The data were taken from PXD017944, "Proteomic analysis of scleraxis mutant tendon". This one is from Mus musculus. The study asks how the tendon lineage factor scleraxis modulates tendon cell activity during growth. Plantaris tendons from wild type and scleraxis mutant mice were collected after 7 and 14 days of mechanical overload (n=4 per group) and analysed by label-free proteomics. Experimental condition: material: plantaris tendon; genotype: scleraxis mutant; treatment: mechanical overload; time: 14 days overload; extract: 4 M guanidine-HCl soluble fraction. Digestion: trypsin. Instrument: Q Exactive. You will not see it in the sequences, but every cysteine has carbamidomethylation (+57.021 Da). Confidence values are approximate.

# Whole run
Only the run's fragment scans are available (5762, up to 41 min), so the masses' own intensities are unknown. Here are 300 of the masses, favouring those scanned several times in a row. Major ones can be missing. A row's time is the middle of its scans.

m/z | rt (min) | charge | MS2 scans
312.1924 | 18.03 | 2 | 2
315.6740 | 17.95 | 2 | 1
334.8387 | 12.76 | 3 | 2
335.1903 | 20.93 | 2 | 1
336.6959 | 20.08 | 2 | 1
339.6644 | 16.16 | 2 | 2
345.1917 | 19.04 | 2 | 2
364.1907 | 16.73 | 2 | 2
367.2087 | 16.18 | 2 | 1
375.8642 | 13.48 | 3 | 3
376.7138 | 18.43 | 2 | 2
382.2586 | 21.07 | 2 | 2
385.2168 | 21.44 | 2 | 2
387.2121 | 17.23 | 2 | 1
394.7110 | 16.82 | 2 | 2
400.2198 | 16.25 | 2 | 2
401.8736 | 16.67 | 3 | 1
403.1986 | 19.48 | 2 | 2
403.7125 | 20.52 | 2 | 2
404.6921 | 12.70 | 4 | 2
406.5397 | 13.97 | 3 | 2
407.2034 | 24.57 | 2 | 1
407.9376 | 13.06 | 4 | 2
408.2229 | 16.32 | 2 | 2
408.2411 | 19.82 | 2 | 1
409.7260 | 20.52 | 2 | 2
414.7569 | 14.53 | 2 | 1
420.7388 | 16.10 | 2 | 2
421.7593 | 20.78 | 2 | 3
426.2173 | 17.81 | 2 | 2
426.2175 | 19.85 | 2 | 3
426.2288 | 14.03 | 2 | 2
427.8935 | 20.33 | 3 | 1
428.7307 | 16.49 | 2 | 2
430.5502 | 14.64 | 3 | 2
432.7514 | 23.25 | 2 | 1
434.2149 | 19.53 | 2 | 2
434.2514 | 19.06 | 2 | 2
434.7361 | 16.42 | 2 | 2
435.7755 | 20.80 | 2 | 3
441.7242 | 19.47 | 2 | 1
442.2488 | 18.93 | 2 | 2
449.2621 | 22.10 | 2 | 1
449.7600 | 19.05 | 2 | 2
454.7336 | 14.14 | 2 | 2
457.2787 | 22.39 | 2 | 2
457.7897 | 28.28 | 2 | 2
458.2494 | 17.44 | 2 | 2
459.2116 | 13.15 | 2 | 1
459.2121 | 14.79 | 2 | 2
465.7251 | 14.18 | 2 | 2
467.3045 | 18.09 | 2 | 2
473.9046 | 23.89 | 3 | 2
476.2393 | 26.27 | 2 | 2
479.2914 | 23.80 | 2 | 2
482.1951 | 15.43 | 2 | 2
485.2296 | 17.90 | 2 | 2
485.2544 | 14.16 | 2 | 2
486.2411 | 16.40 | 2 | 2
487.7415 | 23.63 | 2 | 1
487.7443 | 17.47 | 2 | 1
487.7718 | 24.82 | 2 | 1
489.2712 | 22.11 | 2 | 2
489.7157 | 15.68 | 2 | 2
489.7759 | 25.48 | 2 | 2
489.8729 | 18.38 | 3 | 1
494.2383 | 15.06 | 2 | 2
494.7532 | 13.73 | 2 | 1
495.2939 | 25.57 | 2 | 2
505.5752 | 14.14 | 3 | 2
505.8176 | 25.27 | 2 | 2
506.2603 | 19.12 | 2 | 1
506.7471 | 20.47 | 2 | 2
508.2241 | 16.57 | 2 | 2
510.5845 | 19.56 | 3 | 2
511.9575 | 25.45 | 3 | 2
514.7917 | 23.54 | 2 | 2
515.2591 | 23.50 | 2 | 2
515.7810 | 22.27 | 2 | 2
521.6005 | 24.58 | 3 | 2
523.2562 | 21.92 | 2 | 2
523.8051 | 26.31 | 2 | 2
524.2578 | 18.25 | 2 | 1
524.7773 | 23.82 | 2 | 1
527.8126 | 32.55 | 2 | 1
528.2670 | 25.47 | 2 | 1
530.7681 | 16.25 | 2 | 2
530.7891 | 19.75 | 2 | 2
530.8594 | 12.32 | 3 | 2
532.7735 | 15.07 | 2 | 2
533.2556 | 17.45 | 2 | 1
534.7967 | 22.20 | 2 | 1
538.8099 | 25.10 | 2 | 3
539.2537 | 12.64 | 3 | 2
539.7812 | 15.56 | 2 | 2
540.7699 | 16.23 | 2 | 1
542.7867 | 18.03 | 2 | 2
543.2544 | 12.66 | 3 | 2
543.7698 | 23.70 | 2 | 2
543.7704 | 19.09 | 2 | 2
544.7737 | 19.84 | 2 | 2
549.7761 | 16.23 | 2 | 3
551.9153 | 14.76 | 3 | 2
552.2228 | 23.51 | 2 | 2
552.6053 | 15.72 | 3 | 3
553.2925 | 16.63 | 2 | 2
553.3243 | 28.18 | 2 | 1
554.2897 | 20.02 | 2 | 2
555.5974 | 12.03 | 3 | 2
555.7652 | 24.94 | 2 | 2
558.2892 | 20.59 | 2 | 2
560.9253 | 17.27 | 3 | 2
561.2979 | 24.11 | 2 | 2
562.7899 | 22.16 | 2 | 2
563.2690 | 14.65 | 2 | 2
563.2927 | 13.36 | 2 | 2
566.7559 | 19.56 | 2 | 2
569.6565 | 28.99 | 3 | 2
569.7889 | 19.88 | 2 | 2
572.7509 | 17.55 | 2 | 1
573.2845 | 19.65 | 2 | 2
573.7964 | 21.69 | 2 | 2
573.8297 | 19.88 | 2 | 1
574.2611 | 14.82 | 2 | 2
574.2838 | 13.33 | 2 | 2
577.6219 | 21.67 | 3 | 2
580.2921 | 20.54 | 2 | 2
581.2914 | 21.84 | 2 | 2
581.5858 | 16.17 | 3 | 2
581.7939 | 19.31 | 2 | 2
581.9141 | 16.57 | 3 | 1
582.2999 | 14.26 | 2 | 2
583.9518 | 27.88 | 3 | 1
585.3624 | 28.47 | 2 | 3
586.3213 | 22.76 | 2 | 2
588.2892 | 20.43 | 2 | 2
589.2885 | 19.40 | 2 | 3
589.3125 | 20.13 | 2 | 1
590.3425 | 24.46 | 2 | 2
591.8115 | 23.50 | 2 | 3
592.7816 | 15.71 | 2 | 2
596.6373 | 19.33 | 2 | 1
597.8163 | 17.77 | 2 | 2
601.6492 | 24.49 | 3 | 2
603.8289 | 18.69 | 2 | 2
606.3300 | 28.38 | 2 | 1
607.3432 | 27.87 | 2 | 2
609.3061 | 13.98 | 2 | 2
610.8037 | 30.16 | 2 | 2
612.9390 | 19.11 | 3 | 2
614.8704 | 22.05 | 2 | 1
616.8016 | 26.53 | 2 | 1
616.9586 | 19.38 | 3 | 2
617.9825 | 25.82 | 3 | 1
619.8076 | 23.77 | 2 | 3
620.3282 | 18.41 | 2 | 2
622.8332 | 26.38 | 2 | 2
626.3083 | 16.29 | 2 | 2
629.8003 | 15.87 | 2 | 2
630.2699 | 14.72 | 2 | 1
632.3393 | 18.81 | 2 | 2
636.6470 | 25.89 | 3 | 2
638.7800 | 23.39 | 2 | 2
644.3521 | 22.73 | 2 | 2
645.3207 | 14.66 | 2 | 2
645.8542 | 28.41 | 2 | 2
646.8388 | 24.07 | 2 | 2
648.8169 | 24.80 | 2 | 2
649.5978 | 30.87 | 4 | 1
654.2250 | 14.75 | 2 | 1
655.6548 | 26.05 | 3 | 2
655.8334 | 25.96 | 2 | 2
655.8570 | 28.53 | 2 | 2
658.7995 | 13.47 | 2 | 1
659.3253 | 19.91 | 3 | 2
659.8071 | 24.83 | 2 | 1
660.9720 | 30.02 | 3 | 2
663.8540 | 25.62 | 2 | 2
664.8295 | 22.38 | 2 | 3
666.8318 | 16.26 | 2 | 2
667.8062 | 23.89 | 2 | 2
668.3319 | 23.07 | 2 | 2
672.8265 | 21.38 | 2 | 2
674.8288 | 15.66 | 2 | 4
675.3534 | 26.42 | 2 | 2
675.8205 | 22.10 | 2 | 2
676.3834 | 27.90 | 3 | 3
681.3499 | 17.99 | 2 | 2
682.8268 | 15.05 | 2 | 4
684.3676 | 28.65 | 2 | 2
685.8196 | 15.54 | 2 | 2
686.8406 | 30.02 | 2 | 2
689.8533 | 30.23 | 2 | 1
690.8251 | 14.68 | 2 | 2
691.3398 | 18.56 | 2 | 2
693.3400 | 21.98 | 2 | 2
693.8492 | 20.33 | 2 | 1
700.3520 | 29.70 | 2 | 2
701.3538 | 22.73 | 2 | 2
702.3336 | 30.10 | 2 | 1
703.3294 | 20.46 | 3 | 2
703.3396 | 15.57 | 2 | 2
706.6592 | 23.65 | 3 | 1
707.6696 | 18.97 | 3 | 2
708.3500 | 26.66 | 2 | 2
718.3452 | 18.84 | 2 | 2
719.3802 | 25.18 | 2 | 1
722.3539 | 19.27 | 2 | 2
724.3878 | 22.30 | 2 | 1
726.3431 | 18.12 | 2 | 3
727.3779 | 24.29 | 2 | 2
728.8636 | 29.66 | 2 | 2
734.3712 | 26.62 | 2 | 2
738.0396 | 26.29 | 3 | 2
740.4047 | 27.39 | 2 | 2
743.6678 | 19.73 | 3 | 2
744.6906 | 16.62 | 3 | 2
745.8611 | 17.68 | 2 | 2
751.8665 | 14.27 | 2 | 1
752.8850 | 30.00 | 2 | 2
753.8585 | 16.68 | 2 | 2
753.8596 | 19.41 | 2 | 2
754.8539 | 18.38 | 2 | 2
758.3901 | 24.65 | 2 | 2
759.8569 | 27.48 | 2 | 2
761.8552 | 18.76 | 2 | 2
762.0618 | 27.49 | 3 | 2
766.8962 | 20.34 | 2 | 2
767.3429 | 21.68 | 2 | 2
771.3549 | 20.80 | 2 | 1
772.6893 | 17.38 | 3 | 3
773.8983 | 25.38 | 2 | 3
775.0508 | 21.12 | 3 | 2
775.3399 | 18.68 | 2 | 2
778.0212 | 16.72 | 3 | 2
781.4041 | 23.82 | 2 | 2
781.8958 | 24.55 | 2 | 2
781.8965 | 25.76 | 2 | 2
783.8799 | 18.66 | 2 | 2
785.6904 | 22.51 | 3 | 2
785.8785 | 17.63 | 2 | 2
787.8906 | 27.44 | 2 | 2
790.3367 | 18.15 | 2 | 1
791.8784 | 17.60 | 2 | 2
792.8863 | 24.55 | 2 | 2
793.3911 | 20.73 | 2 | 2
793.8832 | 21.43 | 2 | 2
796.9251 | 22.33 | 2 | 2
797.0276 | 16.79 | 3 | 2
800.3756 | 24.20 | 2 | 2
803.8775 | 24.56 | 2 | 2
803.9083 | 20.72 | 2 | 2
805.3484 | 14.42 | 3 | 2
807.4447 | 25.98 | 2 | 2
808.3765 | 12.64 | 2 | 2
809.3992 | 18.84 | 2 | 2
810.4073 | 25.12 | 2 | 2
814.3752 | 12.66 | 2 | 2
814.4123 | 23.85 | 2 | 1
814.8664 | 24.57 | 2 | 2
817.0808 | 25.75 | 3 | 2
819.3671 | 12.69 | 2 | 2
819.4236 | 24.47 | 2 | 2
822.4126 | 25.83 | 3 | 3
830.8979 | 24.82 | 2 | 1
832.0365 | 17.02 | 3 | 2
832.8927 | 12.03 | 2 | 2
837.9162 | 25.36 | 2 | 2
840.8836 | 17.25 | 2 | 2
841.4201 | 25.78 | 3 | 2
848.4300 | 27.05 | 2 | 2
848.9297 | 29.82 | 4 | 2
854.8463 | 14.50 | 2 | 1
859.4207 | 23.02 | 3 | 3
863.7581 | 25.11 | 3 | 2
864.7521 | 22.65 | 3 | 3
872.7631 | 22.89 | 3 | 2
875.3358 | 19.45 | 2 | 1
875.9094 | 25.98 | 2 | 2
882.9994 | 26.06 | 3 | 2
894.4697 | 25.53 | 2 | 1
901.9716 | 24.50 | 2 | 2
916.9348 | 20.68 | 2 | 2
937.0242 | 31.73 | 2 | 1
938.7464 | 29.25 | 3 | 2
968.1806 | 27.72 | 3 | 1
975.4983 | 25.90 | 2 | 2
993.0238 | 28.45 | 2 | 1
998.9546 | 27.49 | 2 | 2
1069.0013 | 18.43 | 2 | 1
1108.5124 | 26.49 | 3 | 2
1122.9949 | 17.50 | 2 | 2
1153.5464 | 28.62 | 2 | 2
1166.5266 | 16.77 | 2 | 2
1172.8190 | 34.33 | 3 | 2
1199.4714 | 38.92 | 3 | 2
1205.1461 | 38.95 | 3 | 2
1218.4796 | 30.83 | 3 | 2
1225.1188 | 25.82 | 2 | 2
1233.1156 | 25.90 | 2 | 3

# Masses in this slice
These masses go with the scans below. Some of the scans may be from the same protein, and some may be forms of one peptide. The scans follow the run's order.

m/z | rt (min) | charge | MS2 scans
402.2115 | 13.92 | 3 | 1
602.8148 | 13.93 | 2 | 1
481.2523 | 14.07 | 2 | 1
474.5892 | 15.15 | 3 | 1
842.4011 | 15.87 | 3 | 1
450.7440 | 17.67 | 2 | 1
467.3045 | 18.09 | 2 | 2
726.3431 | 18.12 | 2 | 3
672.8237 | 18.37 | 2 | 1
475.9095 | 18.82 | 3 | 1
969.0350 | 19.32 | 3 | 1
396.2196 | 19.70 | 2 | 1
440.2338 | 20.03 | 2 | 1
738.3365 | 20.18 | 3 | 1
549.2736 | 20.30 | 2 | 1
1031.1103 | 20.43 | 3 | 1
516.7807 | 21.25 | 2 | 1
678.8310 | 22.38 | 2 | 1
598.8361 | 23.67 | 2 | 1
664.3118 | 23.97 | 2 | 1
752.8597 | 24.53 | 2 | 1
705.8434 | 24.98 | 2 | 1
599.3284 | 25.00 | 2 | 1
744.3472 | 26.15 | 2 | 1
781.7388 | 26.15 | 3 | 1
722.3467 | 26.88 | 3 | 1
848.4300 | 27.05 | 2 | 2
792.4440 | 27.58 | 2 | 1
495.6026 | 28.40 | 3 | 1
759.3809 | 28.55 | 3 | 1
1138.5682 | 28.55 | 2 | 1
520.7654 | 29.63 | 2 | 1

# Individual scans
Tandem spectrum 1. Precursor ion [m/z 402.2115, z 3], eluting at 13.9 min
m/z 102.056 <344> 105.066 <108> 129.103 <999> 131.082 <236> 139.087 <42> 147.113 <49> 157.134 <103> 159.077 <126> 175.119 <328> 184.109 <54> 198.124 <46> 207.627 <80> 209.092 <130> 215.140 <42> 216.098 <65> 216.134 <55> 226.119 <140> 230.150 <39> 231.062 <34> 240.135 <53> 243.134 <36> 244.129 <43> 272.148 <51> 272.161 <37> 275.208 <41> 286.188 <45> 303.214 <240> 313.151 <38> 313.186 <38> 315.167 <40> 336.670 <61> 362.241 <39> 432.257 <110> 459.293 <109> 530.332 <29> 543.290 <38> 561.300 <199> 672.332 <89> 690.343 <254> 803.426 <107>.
Top hit: DKSALEEEKR
How sure: 95%
Alternatives: none
Peak identities: 175.119 -> y1, 303.214 -> y2, 432.257 -> y3, 561.300 -> y4, 690.343 -> y5, 803.426 -> y6, 244.129 -> b2, 286.188 -> y2-NH3, 207.627 -> y3-H2O++, 543.290 -> y4-H2O, 272.148 -> y4-H2O++, 672.332 -> y5-H2O, 336.670 -> y5-H2O++, 226.119 -> b2-H2O, 313.151 -> b3-H2O, 216.134 -> a2, 272.161 -> SAL internal, 102.056 -> immonium E

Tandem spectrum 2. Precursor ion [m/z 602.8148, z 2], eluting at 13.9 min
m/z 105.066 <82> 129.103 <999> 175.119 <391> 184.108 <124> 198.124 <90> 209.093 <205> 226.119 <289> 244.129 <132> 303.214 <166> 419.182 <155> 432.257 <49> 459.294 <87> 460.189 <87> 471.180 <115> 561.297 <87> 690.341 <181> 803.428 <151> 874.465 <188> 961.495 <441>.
The same neutral mass as scan 1, in a different charge state and at about the same time. The peaks in common include that scan's b2, y1, y2, y3, y4, y5 and y6.
Top hit: DKSALEEEKR
How sure: 99%
Alternatives: none
Peak identities: 175.119 -> y1, 303.214 -> y2, 432.257 -> y3, 561.297 -> y4, 690.341 -> y5, 803.428 -> y6, 874.465 -> y7, 961.495 -> y8, 244.129 -> b2, 226.119 -> b2-H2O

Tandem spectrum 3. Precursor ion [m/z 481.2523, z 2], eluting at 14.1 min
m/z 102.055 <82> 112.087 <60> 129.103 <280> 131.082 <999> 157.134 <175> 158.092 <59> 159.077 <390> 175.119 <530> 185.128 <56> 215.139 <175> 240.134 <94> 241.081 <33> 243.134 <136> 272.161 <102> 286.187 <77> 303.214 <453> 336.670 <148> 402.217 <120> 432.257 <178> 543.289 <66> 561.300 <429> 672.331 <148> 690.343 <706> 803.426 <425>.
Relative to scan 1, this peptide measures about 243.12 Da lighter. Shared peaks include scan 1's y1, y2, y3, y4, y5 and y6.
Top hit: SALEEEKR
How sure: 99%
Alternatives: none
Peak identities: 175.119 -> y1, 303.214 -> y2, 432.257 -> y3, 561.300 -> y4, 690.343 -> y5, 803.426 -> y6, 402.217 -> y6++, 159.077 -> b2, 272.161 -> b3, 158.092 -> y1-NH3, 286.187 -> y2-NH3, 543.289 -> y4-H2O, 672.331 -> y5-H2O, 336.670 -> y5-H2O++, 131.082 -> a2, 157.134 -> AL-CO internal, 185.128 -> AL internal, 215.139 -> LE-CO internal, 243.134 -> LE internal, 102.055 -> immonium E, 112.087 -> immonium R-NH3

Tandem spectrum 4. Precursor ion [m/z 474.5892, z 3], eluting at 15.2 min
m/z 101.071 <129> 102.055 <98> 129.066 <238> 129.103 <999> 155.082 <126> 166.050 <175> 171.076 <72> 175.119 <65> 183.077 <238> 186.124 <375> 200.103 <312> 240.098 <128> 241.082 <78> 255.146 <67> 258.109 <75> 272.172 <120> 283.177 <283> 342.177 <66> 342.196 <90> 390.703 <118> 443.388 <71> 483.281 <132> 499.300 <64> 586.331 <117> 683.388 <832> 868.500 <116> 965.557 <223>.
Top hit: AQEQPGKPSVQPR
How sure: 99%
Alternatives: none
Peak identities: 175.119 -> y1, 272.172 -> y2, 499.300 -> y4, 586.331 -> y5, 683.388 -> y6, 342.196 -> y6++, 868.500 -> y8, 965.557 -> y9, 483.281 -> y9++, 200.103 -> b2, 255.146 -> y2-NH3, 183.077 -> b2-NH3, 155.082 -> PG internal, 186.124 -> GK internal, 240.098 -> QE-H2O internal, 258.109 -> QE internal, 283.177 -> PGK internal, 101.071 -> immonium Q, 102.055 -> immonium E

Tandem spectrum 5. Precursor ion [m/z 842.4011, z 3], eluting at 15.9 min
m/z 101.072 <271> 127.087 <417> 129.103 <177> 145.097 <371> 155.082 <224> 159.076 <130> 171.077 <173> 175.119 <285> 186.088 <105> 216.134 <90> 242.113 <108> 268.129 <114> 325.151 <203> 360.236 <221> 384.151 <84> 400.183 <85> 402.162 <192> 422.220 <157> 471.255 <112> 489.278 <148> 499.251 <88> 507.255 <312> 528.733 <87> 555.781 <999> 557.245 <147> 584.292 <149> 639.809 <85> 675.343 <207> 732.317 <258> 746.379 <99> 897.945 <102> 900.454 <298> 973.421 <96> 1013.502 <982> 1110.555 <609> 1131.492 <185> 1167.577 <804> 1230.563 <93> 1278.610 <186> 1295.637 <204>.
Top hit: no peptide assigned

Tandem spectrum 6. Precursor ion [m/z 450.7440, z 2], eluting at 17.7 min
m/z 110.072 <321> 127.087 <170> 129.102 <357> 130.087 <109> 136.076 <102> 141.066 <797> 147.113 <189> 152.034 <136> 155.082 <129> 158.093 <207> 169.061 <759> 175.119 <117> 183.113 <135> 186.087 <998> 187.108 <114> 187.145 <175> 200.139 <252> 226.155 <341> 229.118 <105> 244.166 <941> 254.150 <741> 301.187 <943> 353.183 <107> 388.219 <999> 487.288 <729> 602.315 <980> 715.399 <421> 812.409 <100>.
Top hit: ANIDVSGPK
How sure: 99%
Alternatives: none
Peak identities: 147.113 -> y1, 244.166 -> y2, 301.187 -> y3, 388.219 -> y4, 487.288 -> y5, 602.315 -> y6, 715.399 -> y7, 186.087 -> b2, 129.102 -> y1-H2O, 130.087 -> y1-NH3, 226.155 -> y2-H2O, 812.409 -> y8-NH3, 169.061 -> b2-NH3, 158.093 -> a2, 127.087 -> GP-CO internal, 155.082 -> GP internal, 187.108 -> VS internal, 229.118 -> ID internal

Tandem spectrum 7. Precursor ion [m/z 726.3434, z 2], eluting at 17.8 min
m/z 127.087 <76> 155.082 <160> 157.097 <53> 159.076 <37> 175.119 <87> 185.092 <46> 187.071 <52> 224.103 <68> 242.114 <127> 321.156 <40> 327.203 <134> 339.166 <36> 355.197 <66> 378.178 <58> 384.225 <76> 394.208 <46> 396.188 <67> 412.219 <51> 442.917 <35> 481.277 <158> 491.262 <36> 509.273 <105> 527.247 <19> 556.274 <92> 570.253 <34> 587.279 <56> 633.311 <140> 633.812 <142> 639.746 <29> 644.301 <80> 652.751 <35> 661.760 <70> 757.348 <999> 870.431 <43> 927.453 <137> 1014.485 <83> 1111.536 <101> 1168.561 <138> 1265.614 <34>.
Top hit: GEPGPSGLP(ox)GP(ox)P(ox)GER
How sure: 75%
Alternatives: none
Peak identities: 175.119 -> y1, 587.279 -> y5, 644.301 -> y6, 757.348 -> y7, 870.431 -> y8, 927.453 -> y9, 1014.485 -> y10, 1111.536 -> y11, 556.274 -> y11++, 1168.561 -> y12, 1265.614 -> y13, 633.311 -> y13++, 187.071 -> b2, 570.253 -> y5-NH3, 159.076 -> a2, 127.087 -> PG-CO internal, 155.082 -> PG internal, 157.097 -> PS-CO internal, 185.092 -> PS internal, 224.103 -> GPS-H2O internal, 242.114 -> GPS internal, 339.166 -> PGPS internal, 355.197 -> PSGL internal, 396.188 -> PGPSG internal, 509.273 -> PGPSGL internal, 633.812 -> y13++ M+1

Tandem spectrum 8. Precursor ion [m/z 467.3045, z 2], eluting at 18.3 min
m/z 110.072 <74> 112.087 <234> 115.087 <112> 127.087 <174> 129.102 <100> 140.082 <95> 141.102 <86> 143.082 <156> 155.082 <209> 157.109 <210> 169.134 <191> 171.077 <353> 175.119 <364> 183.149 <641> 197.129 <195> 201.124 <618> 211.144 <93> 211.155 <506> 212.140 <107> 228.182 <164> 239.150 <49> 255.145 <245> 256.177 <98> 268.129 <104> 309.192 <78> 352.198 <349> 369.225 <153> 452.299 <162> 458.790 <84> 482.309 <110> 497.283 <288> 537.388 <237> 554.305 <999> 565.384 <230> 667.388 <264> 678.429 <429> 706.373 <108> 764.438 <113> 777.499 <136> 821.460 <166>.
Top hit: RVPVIPPR
How sure: 99%
Alternatives: none
Peak identities: 175.119 -> y1, 369.225 -> y3, 482.309 -> y4, 678.429 -> y6, 777.499 -> y7, 256.177 -> b2, 452.299 -> b4, 565.384 -> b5, 157.109 -> y1-H2O, 255.145 -> y2-NH3, 352.198 -> y3-NH3, 239.150 -> b2-NH3, 228.182 -> a2, 537.388 -> a5, 458.790 -> p-NH3++, 112.087 -> immonium R-NH3

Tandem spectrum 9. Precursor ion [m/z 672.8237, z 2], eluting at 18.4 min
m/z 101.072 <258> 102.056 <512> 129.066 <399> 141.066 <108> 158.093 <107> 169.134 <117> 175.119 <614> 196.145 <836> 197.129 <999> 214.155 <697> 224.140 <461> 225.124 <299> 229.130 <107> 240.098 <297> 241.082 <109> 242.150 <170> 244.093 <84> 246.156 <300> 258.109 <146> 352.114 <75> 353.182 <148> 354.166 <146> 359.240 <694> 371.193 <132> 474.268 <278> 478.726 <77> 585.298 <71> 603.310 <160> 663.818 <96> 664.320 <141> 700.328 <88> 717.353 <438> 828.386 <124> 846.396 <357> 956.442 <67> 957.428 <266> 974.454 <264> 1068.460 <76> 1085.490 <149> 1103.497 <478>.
Top hit: QLEQENEDLAR
How sure: 99%
Alternatives: none
Peak identities: 175.119 -> y1, 246.156 -> y2, 359.240 -> y3, 474.268 -> y4, 603.310 -> y5, 717.353 -> y6, 846.396 -> y7, 974.454 -> y8, 1103.497 -> y9, 242.150 -> b2, 371.193 -> b3, 158.093 -> y1-NH3, 229.130 -> y2-NH3, 585.298 -> y5-H2O, 700.328 -> y6-NH3, 828.386 -> y7-H2O, 956.442 -> y8-H2O, 957.428 -> y8-NH3, 478.726 -> y8-H2O++, 1085.490 -> y9-H2O, 224.140 -> b2-H2O, 225.124 -> b2-NH3, 353.182 -> b3-H2O, 354.166 -> b3-NH3, 101.072 -> a1, 214.155 -> a2, 663.818 -> p-H2O++, 240.098 -> EQ-H2O internal, 244.093 -> EN internal, 258.109 -> EQ internal, 102.056 -> immonium E, 664.320 -> p-H2O++ M+1

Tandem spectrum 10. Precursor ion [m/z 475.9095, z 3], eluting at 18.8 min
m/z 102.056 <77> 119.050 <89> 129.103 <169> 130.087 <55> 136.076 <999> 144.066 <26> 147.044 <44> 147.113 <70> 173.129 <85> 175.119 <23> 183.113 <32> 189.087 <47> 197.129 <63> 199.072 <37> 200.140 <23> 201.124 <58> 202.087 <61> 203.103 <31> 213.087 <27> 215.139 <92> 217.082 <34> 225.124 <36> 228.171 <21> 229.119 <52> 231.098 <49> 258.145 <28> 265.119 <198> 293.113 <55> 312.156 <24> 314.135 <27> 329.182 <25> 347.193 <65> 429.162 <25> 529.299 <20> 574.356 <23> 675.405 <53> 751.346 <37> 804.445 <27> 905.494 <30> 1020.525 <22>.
Top hit: YELDTETVKAEK
How sure: 99%
Alternatives: none
Peak identities: 147.113 -> y1, 347.193 -> y3, 574.356 -> y5, 675.405 -> y6, 804.445 -> y7, 905.494 -> y8, 1020.525 -> y9, 293.113 -> b2, 129.103 -> y1-H2O, 130.087 -> y1-NH3, 258.145 -> y2-H2O, 329.182 -> y3-H2O, 265.119 -> a2, 173.129 -> TV-CO internal, 183.113 -> TV-H2O internal, 189.087 -> DT-CO internal, 199.072 -> DT-H2O internal, 200.140 -> KA internal, 201.124 -> TV internal, 203.103 -> TE-CO internal, 213.087 -> TE-H2O internal, 217.082 -> DT internal, 228.171 -> VK internal, 229.119 -> LD internal, 231.098 -> TE internal, 102.056 -> immonium E, 136.076 -> immonium Y

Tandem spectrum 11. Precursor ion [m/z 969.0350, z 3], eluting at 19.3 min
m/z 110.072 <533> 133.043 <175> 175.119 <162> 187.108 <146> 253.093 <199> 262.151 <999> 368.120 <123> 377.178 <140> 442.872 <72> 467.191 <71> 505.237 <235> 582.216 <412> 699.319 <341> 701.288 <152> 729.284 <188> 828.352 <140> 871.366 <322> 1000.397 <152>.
Top hit: DVDHDFVGDACDSDQDQDGDGHQDSR
How sure: 90%
Alternatives: none
Peak identities: 175.119 -> y1, 262.151 -> y2, 377.178 -> y3, 505.237 -> y4, 699.319 -> y6, 871.366 -> y8, 467.191 -> b4, 582.216 -> b5, 729.284 -> b6, 828.352 -> b7, 1000.397 -> b9, 187.108 -> a2, 701.288 -> a6, 253.093 -> DH internal, 368.120 -> DHD internal, 110.072 -> immonium H, 133.043 -> immonium C(cam)

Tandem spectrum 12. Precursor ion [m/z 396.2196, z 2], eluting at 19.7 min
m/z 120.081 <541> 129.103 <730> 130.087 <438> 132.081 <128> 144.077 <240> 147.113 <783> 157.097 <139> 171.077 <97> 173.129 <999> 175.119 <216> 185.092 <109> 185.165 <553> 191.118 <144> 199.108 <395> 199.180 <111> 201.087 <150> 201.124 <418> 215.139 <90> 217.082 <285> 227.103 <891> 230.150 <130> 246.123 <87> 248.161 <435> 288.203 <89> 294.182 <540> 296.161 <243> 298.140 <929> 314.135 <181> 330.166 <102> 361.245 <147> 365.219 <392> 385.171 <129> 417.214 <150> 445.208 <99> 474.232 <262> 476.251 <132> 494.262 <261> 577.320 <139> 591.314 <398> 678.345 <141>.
Top hit: ISPEAFK
How sure: 99%
Alternatives: none
Peak identities: 147.113 -> y1, 294.182 -> y2, 365.219 -> y3, 494.262 -> y4, 591.314 -> y5, 296.161 -> y5++, 678.345 -> y6, 201.124 -> b2, 129.103 -> y1-H2O, 130.087 -> y1-NH3, 476.251 -> y4-H2O, 173.129 -> a2, 157.097 -> SP-CO internal, 185.092 -> SP internal, 199.108 -> PE-CO internal, 201.087 -> EA internal, 227.103 -> PE internal, 298.140 -> PEA internal, 314.135 -> SPE internal, 385.171 -> SPEA internal, 445.208 -> PEAF internal, 120.081 -> immonium F

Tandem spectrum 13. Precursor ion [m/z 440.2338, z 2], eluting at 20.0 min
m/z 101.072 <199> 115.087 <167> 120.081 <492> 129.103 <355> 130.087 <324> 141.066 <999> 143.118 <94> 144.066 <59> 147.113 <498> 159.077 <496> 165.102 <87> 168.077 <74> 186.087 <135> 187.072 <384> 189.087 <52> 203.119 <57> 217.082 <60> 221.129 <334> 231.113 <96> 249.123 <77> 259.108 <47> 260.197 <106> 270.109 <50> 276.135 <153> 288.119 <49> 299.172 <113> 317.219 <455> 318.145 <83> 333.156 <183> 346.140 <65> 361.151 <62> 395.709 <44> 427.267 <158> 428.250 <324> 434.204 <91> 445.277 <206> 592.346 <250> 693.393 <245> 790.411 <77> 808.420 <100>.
Top hit: ADTFQGLK
How sure: 99%
Alternatives: none
Peak identities: 147.113 -> y1, 260.197 -> y2, 317.219 -> y3, 445.277 -> y4, 592.346 -> y5, 693.393 -> y6, 808.420 -> y7, 187.072 -> b2, 288.119 -> b3, 129.103 -> y1-H2O, 130.087 -> y1-NH3, 427.267 -> y4-H2O, 428.250 -> y4-NH3, 790.411 -> y7-H2O, 395.709 -> y7-H2O++, 270.109 -> b3-H2O, 159.077 -> a2, 186.087 -> QG internal, 189.087 -> DT-CO internal, 217.082 -> DT internal, 221.129 -> TF-CO internal, 231.113 -> TF-H2O internal, 249.123 -> TF internal, 276.135 -> FQ internal, 299.172 -> QGL internal, 333.156 -> FQG internal, 434.204 -> TFQG internal, 101.072 -> immonium Q, 120.081 -> immonium F

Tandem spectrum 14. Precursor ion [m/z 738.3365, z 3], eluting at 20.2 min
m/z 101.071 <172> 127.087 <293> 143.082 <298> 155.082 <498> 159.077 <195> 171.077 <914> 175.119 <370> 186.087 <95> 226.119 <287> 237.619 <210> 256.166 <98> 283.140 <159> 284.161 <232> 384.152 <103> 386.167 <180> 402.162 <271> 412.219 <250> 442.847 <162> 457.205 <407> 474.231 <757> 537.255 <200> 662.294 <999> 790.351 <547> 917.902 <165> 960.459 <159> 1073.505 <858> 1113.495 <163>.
Top hit: GDTGAP(ox)GAPGSQGAP(ox)GLQGMP(ox)GER
How sure: 20%
Alternatives: GDTGAPGAP(ox)GSQGAP(ox)GLQGMP(ox)GER - 20%
Peak identities under the best match: 175.119 -> y1, 474.231 -> y4, 237.619 -> y4++, 662.294 -> y6, 790.351 -> y7, 960.459 -> y9, 1073.505 -> y10, 537.255 -> y10++, 402.162 -> b5, 457.205 -> y4-NH3, 384.152 -> b5-H2O, 127.087 -> PG-CO internal, 143.082 -> P(ox)G-CO internal, 155.082 -> PG internal, 159.077 -> TG internal, 171.077 -> P(ox)G internal, 186.087 -> QG internal, 226.119 -> GAP internal, 283.140 -> GAPG internal, 284.161 -> P(ox)GL internal, 412.219 -> P(ox)GLQ internal, 101.071 -> immonium Q

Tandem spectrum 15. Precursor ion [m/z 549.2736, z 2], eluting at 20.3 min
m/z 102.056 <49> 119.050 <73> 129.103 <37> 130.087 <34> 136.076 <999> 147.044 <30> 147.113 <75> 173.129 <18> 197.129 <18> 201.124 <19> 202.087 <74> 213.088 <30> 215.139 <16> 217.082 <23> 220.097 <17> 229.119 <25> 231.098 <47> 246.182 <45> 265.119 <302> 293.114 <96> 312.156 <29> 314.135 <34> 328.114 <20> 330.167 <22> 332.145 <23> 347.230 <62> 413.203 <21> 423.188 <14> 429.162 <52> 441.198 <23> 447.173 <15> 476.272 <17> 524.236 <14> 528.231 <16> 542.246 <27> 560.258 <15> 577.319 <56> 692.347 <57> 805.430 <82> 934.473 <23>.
Relative to scan 10, the neutral mass is about 328.17 Da lighter. Recurring here: that scan's b2 and y1. Shifted by that mass: scan 10's y5 to 246.182 (y2 here), y6 to 347.230 (y3 here), y7 to 476.272 (y4 here), y8 to 577.319 (y5 here), y9 to 692.347 (y6 here).
Top hit: YELDTETVK
How sure: 99%
Alternatives: none
Peak identities: 147.113 -> y1, 246.182 -> y2, 347.230 -> y3, 476.272 -> y4, 577.319 -> y5, 692.347 -> y6, 805.430 -> y7, 934.473 -> y8, 293.114 -> b2, 129.103 -> y1-H2O, 130.087 -> y1-NH3, 265.119 -> a2, 173.129 -> TV-CO internal, 201.124 -> TV internal, 213.088 -> TE-H2O internal, 217.082 -> DT internal, 229.119 -> LD internal, 231.098 -> TE internal, 312.156 -> LDT-H2O internal, 314.135 -> TET-H2O internal, 330.167 -> LDT internal, 332.145 -> TET internal, 447.173 -> DTET internal, 102.056 -> immonium E, 136.076 -> immonium Y

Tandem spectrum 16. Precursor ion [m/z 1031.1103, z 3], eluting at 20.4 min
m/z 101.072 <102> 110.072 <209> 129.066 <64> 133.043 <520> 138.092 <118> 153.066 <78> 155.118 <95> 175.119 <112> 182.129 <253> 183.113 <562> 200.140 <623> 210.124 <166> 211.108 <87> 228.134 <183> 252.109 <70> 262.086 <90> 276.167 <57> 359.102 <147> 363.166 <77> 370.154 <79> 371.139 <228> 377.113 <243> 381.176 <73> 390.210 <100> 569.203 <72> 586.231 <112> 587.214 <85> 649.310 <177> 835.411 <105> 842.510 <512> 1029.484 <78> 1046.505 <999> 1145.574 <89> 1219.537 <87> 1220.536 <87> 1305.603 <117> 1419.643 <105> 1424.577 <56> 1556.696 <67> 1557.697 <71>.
Top hit: QVCTDINECETGQHNCVPNSVCVNTR
How sure: 90%
Alternatives: none
Peak identities: 175.119 -> y1, 276.167 -> y2, 390.210 -> y3, 649.310 -> y5, 835.411 -> y7, 1046.505 -> y9, 1145.574 -> y10, 1305.603 -> y11, 1419.643 -> y12, 1556.696 -> y13, 228.134 -> b2, 1029.484 -> y9-NH3, 210.124 -> b2-H2O, 211.108 -> b2-NH3, 370.154 -> b3-H2O, 371.139 -> b3-NH3, 586.231 -> b5-H2O, 587.214 -> b5-NH3, 101.072 -> a1, 200.140 -> a2, 252.109 -> HN internal, 262.086 -> CT internal, 359.102 -> CTD-H2O internal, 377.113 -> CTD internal, 110.072 -> immonium H, 133.043 -> immonium C(cam), 1557.697 -> y13 M+1

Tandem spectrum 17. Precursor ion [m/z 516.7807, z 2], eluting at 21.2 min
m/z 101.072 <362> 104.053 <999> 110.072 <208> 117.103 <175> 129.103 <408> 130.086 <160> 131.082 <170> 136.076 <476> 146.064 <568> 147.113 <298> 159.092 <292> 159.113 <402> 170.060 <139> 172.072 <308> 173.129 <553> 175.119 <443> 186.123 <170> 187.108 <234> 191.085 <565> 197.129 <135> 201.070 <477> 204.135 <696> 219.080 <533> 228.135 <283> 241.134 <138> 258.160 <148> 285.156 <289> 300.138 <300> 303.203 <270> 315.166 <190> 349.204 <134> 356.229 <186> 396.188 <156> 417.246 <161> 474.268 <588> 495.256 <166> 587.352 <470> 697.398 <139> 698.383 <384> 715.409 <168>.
Top hit: MSVQLGNVGK
How sure: 99%
Alternatives: none
Peak identities: 147.113 -> y1, 204.135 -> y2, 303.203 -> y3, 417.246 -> y4, 474.268 -> y5, 587.352 -> y6, 715.409 -> y7, 219.080 -> b2, 129.103 -> y1-H2O, 130.086 -> y1-NH3, 186.123 -> y2-H2O, 187.108 -> y2-NH3, 698.383 -> y7-NH3, 201.070 -> b2-H2O, 300.138 -> b3-H2O, 191.085 -> a2, 172.072 -> GN internal, 228.135 -> VQ internal, 285.156 -> LGN internal, 315.166 -> SVQ internal, 101.072 -> immonium Q, 104.053 -> immonium M

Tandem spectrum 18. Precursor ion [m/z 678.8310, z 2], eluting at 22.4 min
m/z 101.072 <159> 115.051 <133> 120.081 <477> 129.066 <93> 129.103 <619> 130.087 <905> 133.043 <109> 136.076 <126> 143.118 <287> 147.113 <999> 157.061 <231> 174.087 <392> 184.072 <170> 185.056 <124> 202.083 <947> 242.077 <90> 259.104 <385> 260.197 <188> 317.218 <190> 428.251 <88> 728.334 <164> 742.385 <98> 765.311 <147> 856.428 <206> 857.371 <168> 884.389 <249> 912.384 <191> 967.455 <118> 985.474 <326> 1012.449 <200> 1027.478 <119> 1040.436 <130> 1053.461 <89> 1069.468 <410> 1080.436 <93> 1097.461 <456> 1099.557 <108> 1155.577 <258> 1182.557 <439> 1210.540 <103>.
Top hit: not identified

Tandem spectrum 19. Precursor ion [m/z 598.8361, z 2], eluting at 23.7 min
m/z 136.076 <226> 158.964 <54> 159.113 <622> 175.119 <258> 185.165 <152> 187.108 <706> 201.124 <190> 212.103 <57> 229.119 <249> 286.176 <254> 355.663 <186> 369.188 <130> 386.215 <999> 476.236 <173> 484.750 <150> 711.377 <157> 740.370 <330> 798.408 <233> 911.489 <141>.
Top hit: SVVISPLDPNR
How sure: 99%
Alternatives: none
Peak identities: 175.119 -> y1, 386.215 -> y3, 711.377 -> y6, 798.408 -> y7, 911.489 -> y8, 187.108 -> b2, 286.176 -> b3, 369.188 -> y3-NH3, 159.113 -> a2, 201.124 -> IS internal, 212.103 -> PN internal, 229.119 -> LD internal

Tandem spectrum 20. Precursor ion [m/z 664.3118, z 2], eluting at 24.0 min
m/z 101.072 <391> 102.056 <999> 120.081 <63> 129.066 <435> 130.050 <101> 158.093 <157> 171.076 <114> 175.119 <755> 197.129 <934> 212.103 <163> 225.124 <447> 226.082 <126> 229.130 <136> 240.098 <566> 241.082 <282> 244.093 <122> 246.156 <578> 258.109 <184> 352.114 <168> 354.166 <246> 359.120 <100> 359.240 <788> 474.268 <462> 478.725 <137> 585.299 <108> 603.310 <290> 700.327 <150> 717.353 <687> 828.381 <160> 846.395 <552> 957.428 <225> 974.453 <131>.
Compared with scan 9, this peptide measures about 17.02 Da lighter. The peaks in common include that scan's y1, y2, y3, y4, y5, y6, y7 and y8. Moved by the same mass: scan 9's b2 to 225.124, b3 to 354.166.
Top hit: (pyro)-QLEQENEDLAR
How sure: 99%
Alternatives: none
Peak identities: 175.119 -> y1, 246.156 -> y2, 359.240 -> y3, 474.268 -> y4, 603.310 -> y5, 717.353 -> y6, 846.395 -> y7, 974.453 -> y8, 225.124 -> b2, 354.166 -> b3, 158.093 -> y1-NH3, 229.130 -> y2-NH3, 585.299 -> y5-H2O, 700.327 -> y6-NH3, 828.381 -> y7-H2O, 957.428 -> y8-NH3, 478.725 -> y8-H2O++, 197.129 -> a2, 226.082 -> EN-H2O internal, 240.098 -> EQ-H2O internal, 244.093 -> EN internal, 258.109 -> EQ internal, 359.120 -> NED internal, 101.072 -> immonium Q, 102.056 -> immonium E

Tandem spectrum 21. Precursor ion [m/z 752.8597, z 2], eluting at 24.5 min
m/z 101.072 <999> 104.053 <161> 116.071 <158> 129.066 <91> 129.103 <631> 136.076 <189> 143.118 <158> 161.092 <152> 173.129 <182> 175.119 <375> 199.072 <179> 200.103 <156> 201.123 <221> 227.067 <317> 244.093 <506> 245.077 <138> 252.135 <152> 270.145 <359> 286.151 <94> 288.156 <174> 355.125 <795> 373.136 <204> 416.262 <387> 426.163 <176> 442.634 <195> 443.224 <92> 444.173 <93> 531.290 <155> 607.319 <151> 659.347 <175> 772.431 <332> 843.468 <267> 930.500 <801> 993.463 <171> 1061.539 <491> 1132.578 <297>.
Top hit: EDQAMSAIQDLQR
How sure: 99%
Alternatives: none
Peak identities: 175.119 -> y1, 416.262 -> y3, 531.290 -> y4, 659.347 -> y5, 772.431 -> y6, 843.468 -> y7, 930.500 -> y8, 1061.539 -> y9, 1132.578 -> y10, 245.077 -> b2, 373.136 -> b3, 444.173 -> b4, 286.151 -> y2-NH3, 227.067 -> b2-H2O, 355.125 -> b3-H2O, 426.163 -> b4-H2O, 200.103 -> QA internal, 244.093 -> DQ internal, 101.072 -> immonium Q, 104.053 -> immonium M

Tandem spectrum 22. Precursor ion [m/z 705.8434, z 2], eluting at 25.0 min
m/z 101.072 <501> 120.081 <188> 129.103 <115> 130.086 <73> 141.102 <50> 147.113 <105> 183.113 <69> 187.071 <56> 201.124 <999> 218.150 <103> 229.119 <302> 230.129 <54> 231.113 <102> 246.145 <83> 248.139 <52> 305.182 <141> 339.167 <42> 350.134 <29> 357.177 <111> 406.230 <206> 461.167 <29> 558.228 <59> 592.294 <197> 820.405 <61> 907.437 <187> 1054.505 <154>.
Top hit: DLQFSDIGETSAK
How sure: 99%
Alternatives: none
Peak identities: 147.113 -> y1, 218.150 -> y2, 305.182 -> y3, 406.230 -> y4, 592.294 -> y6, 820.405 -> y8, 907.437 -> y9, 1054.505 -> y10, 229.119 -> b2, 357.177 -> b3, 129.103 -> y1-H2O, 130.086 -> y1-NH3, 339.167 -> b3-H2O, 201.124 -> a2, 187.071 -> GE internal, 350.134 -> FSD internal, 101.072 -> immonium Q, 120.081 -> immonium F

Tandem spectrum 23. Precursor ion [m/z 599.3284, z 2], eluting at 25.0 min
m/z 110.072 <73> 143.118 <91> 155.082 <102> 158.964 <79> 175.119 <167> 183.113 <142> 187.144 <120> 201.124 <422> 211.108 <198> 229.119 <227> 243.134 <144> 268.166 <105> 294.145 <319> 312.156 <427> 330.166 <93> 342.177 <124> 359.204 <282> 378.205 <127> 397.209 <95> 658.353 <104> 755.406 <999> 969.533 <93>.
Top hit: EVTIPGLEPSR
How sure: 99%
Alternatives: none
Peak identities: 175.119 -> y1, 359.204 -> y3, 658.353 -> y6, 755.406 -> y7, 378.205 -> y7++, 969.533 -> y9, 229.119 -> b2, 330.166 -> b3, 342.177 -> y3-NH3, 211.108 -> b2-H2O, 312.156 -> b3-H2O, 201.124 -> a2, 155.082 -> PG internal, 243.134 -> LE internal, 268.166 -> IPG internal, 397.209 -> PGLE internal

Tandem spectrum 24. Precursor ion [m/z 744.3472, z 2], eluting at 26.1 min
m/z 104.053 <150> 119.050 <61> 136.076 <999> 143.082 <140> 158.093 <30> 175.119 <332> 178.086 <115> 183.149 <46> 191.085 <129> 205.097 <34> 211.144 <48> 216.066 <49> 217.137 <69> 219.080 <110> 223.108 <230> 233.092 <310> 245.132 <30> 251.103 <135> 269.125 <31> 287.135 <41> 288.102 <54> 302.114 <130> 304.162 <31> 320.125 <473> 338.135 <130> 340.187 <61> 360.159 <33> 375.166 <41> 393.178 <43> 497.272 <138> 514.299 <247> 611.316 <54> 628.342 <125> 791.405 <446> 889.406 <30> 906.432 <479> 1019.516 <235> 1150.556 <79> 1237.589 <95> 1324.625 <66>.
Top hit: YSSMIDYNPLER
How sure: 99%
Alternatives: none
Peak identities: 175.119 -> y1, 304.162 -> y2, 514.299 -> y4, 628.342 -> y5, 791.405 -> y6, 906.432 -> y7, 1019.516 -> y8, 1150.556 -> y9, 1237.589 -> y10, 1324.625 -> y11, 251.103 -> b2, 338.135 -> b3, 158.093 -> y1-NH3, 287.135 -> y2-NH3, 497.272 -> y4-NH3, 611.316 -> y5-NH3, 889.406 -> y7-NH3, 233.092 -> b2-H2O, 320.125 -> b3-H2O, 223.108 -> a2, 183.149 -> PL-CO internal, 191.085 -> SM-CO internal, 211.144 -> PL internal, 217.137 -> MI-CO internal, 219.080 -> SM internal, 245.132 -> MI internal, 340.187 -> PLE internal, 360.159 -> MID internal, 375.166 -> YNP internal, 104.053 -> immonium M, 136.076 -> immonium Y

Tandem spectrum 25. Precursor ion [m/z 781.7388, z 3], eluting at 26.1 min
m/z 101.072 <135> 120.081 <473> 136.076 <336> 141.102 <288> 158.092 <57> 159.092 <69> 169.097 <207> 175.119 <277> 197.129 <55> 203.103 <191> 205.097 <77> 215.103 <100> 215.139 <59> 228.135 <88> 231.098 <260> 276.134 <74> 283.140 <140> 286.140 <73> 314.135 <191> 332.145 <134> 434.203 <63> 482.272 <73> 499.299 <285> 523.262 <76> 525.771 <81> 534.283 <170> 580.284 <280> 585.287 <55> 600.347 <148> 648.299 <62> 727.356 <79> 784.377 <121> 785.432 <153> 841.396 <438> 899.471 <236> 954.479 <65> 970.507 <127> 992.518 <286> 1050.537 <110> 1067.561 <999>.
Top hit: TETITGFQVDAIPANGQTPVQR
How sure: 90%
Alternatives: none
Peak identities: 175.119 -> y1, 499.299 -> y4, 600.347 -> y5, 785.432 -> y7, 899.471 -> y8, 970.507 -> y9, 1067.561 -> y10, 534.283 -> y10++, 231.098 -> b2, 332.145 -> b3, 158.092 -> y1-NH3, 482.272 -> y4-NH3, 1050.537 -> y10-NH3, 525.771 -> y10-NH3++, 314.135 -> b3-H2O, 585.287 -> b6-H2O, 203.103 -> a2, 141.102 -> PA-CO internal, 169.097 -> PA internal, 197.129 -> PV internal, 205.097 -> GF internal, 215.103 -> VD internal, 215.139 -> TI internal, 228.135 -> QV internal, 276.134 -> FQ internal, 283.140 -> PAN internal, 286.140 -> VDA internal, 434.203 -> TGFQ internal, 101.072 -> immonium Q, 120.081 -> immonium F

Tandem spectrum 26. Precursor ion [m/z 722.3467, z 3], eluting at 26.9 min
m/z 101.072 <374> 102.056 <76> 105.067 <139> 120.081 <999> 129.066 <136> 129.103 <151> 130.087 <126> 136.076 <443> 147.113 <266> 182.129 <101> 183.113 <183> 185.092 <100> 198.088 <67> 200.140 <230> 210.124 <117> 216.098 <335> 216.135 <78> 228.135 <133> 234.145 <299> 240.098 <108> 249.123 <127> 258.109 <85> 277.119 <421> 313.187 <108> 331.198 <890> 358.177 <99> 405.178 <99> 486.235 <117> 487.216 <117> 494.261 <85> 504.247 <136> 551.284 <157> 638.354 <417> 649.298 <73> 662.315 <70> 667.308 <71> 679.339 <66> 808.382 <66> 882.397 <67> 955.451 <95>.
Top hit: QVFEYSQISQFEQGYPSK
How sure: 99%
Alternatives: none
Peak identities: 147.113 -> y1, 234.145 -> y2, 331.198 -> y3, 494.261 -> y4, 551.284 -> y5, 679.339 -> y6, 808.382 -> y7, 955.451 -> y8, 228.135 -> b2, 504.247 -> b4, 667.308 -> b5, 882.397 -> b7, 129.103 -> y1-H2O, 130.087 -> y1-NH3, 216.135 -> y2-H2O, 313.187 -> y3-H2O, 662.315 -> y6-NH3, 210.124 -> b2-H2O, 358.177 -> b3-NH3, 486.235 -> b4-H2O, 487.216 -> b4-NH3, 649.298 -> b5-H2O, 101.072 -> a1, 200.140 -> a2, 185.092 -> PS internal, 198.088 -> SQ-H2O internal, 216.098 -> SQ internal, 240.098 -> EQ-H2O internal, 249.123 -> FE-CO internal, 258.109 -> EQ internal, 277.119 -> FE internal, 405.178 -> QFE internal, 102.056 -> immonium E, 120.081 -> immonium F, 136.076 -> immonium Y

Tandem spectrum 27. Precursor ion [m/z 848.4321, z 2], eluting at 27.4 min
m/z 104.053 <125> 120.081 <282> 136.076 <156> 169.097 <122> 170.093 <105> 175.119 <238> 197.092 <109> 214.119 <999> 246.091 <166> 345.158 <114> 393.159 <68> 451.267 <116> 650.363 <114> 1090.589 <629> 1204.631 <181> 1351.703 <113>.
Top hit: VNMFNPTLEAQYIR
How sure: 99%
Alternatives: none
Peak identities: 175.119 -> y1, 451.267 -> y3, 650.363 -> y5, 1090.589 -> y9, 1204.631 -> y10, 1351.703 -> y11, 214.119 -> b2, 345.158 -> b3, 197.092 -> b2-NH3, 246.091 -> NM internal, 393.159 -> NMF internal, 104.053 -> immonium M, 120.081 -> immonium F, 136.076 -> immonium Y

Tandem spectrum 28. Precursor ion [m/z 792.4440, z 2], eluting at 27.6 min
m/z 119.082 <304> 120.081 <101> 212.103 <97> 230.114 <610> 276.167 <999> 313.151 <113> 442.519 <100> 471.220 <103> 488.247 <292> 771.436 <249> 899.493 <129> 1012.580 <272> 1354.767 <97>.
Top hit: TQTQILQGLIPDTR
How sure: 90%
Alternatives: none
Peak identities: 276.167 -> y2, 488.247 -> y4, 771.436 -> y7, 899.493 -> y8, 1012.580 -> y9, 1354.767 -> y12, 230.114 -> b2, 471.220 -> y4-NH3, 212.103 -> b2-H2O, 313.151 -> b3-H2O

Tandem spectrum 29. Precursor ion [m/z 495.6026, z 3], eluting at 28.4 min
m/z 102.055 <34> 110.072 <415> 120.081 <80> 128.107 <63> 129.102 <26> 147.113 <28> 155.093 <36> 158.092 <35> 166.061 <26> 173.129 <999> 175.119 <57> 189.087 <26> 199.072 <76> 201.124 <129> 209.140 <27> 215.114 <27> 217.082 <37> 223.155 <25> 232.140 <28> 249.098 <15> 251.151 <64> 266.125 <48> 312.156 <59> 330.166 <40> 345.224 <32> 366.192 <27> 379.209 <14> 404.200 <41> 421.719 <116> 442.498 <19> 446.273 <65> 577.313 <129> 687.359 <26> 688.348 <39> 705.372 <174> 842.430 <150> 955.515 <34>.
Top hit: SLESLLHQMTLGR
How sure: 99%
Alternatives: none
Peak identities: 175.119 -> y1, 232.140 -> y2, 345.224 -> y3, 446.273 -> y4, 577.313 -> y5, 705.372 -> y6, 842.430 -> y7, 421.719 -> y7++, 955.515 -> y8, 201.124 -> b2, 330.166 -> b3, 158.092 -> y1-NH3, 215.114 -> y2-NH3, 687.359 -> y6-H2O, 688.348 -> y6-NH3, 312.156 -> b3-H2O, 173.129 -> a2, 189.087 -> ES-CO internal, 199.072 -> ES-H2O internal, 217.082 -> ES internal, 223.155 -> LH-CO internal, 251.151 -> LH internal, 266.125 -> HQ internal, 379.209 -> LHQ internal, 102.055 -> immonium E, 110.072 -> immonium H

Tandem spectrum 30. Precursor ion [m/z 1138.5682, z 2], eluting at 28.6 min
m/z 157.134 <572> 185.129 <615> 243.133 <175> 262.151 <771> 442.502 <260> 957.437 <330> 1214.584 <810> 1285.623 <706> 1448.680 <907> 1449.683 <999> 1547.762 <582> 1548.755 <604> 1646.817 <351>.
Top hit: ALESTGAVVYAGSLYFQGAESR
How sure: 90%
Alternatives: none
Peak identities: 262.151 -> y2, 957.437 -> y8, 1214.584 -> y11, 1285.623 -> y12, 1448.680 -> y13, 1547.762 -> y14, 1646.817 -> y15, 185.129 -> b2, 157.134 -> a2, 243.133 -> LE internal, 1449.683 -> y13 M+1, 1548.755 -> y14 M+1

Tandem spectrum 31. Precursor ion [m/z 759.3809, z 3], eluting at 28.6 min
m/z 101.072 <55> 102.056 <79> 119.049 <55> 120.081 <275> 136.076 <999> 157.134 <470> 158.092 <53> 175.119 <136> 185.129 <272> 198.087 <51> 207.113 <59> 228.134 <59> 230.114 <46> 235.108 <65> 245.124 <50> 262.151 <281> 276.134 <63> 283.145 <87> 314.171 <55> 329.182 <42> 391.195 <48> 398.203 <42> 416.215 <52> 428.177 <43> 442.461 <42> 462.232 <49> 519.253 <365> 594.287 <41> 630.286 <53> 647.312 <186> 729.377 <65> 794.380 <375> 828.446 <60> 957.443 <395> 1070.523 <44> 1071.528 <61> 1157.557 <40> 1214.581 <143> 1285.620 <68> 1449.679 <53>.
Same neutral mass as scan 30, at another charge and at about the same time. Recurring here: that scan's b2, y2, y8, y11 and y12.
Top hit: ALESTGAVVYAGSLYFQGAESR
How sure: 99%
Alternatives: none
Peak identities: 175.119 -> y1, 262.151 -> y2, 391.195 -> y3, 462.232 -> y4, 519.253 -> y5, 647.312 -> y6, 794.380 -> y7, 957.443 -> y8, 1070.523 -> y9, 1157.557 -> y10, 1214.581 -> y11, 1285.620 -> y12, 185.129 -> b2, 314.171 -> b3, 729.377 -> b8, 828.446 -> b9, 158.092 -> y1-NH3, 245.124 -> y2-NH3, 630.286 -> y6-NH3, 157.134 -> a2, 207.113 -> YA-CO internal, 228.134 -> GAV internal, 230.114 -> TGA internal, 235.108 -> YA internal, 276.134 -> FQ internal, 329.182 -> TGAV internal, 101.072 -> immonium Q, 102.056 -> immonium E, 120.081 -> immonium F, 136.076 -> immonium Y

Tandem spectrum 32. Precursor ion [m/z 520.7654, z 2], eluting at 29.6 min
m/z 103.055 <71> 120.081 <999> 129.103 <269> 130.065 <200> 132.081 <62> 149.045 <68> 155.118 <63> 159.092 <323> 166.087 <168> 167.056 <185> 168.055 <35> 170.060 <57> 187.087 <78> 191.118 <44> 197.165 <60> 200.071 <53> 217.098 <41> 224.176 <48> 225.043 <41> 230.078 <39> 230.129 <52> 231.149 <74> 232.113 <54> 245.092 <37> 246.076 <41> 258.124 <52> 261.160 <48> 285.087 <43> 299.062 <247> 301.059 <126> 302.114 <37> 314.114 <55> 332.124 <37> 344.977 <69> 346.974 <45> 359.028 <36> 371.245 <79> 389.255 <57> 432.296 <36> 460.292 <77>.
Top hit: KLFAWDNF
How sure: 50%
Alternatives: none
Peak identities: 166.087 -> y1, 389.255 -> b3, 460.292 -> b4, 224.176 -> b2-H2O, 371.245 -> b3-H2O, 432.296 -> a4, 230.078 -> DN internal, 230.129 -> AW-CO internal, 258.124 -> AW internal, 261.160 -> LF internal, 302.114 -> WD internal, 120.081 -> immonium F, 159.092 -> immonium W

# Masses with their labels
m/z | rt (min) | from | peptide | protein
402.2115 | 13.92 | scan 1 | DKSALEEEKR | Myoc
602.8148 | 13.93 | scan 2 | DKSALEEEKR | Myoc
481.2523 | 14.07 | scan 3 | SALEEEKR | Myoc
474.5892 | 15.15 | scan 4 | AQEQPGKPSVQPR | Tnxb
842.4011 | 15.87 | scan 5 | not assigned | -
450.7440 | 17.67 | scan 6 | ANIDVSGPK | Ahnak
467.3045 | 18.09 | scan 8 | RVPVIPPR | Prelp
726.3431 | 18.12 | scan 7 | GEPGPSGLP(ox)GP(ox)P(ox)GER (uncertain) | Col1a1, if the peptide is right
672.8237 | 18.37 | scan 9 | QLEQENEDLAR | Myoc
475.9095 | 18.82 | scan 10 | YELDTETVKAEK | Myoc
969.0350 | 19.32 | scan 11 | DVDHDFVGDACDSDQDQDGDGHQDSR | Comp
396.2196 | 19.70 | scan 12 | ISPEAFK | Dcn
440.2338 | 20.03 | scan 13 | ADTFQGLK | Prelp
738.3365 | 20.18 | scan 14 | GDTGAP(ox)GAPGSQGAP(ox)GLQGMP(ox)GER (only a guess) | Col1a1, if the peptide is right
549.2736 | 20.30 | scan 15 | YELDTETVK | Myoc
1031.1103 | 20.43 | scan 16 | QVCTDINECETGQHNCVPNSVCVNTR | Comp
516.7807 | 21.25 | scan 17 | MSVQLGNVGK | Aspn
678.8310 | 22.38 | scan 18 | not assigned | -
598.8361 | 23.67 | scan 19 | SVVISPLDPNR | Tnxb
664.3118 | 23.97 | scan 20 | (pyro)-QLEQENEDLAR | Myoc
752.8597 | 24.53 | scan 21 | EDQAMSAIQDLQR | Myoc
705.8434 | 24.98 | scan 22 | DLQFSDIGETSAK | Tnxb
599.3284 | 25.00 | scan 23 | EVTIPGLEPSR | Tnxb
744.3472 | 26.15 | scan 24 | YSSMIDYNPLER | Myoc
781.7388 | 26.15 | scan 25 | TETITGFQVDAIPANGQTPVQR | Fn1
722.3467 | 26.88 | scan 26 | QVFEYSQISQFEQGYPSK | Myoc
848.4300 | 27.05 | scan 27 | VNMFNPTLEAQYIR | a variant or close relative of Mfge8
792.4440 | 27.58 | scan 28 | TQTQILQGLIPDTR | Tnxb
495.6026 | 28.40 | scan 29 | SLESLLHQMTLGR | Myoc
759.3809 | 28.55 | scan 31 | ALESTGAVVYAGSLYFQGAESR | Myoc
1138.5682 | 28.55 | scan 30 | ALESTGAVVYAGSLYFQGAESR | Myoc
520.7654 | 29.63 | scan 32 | KLFAWDNF (only a guess) | Myoc, if the peptide is right

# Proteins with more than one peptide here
- Scans 1, 2, 3, 9, 10, 15, 20, 21, 24, 26, 29, 30 and 31: 10 peptides of Myocilin (Myoc, O70624). These scans cover residues 50-62, 80-92, 134-154, 283-300, 307-328, 333-344 and 459-470 of its 490 residues. Scan 32 may belong here too.
- Scans 4, 19, 22, 23 and 28: 5 peptides of Tenascin XB (Tnxb, A0A5F8MPH8). These scans cover residues 1281-1293, 1439-1449, 1952-1962, 3873-3885 and 3919-3932 of its 4356 residues.
- Scans 8 and 13: 2 peptides of Prolargin (Prelp, Q9JK53). These scans cover residues 92-99 and 210-217 of its 378 residues.
- Scans 11 and 16: 2 peptides of Cartilage oligomeric matrix protein (Comp, Q9R0G6). These scans cover residues 174-199 and 418-443 of its 755 residues.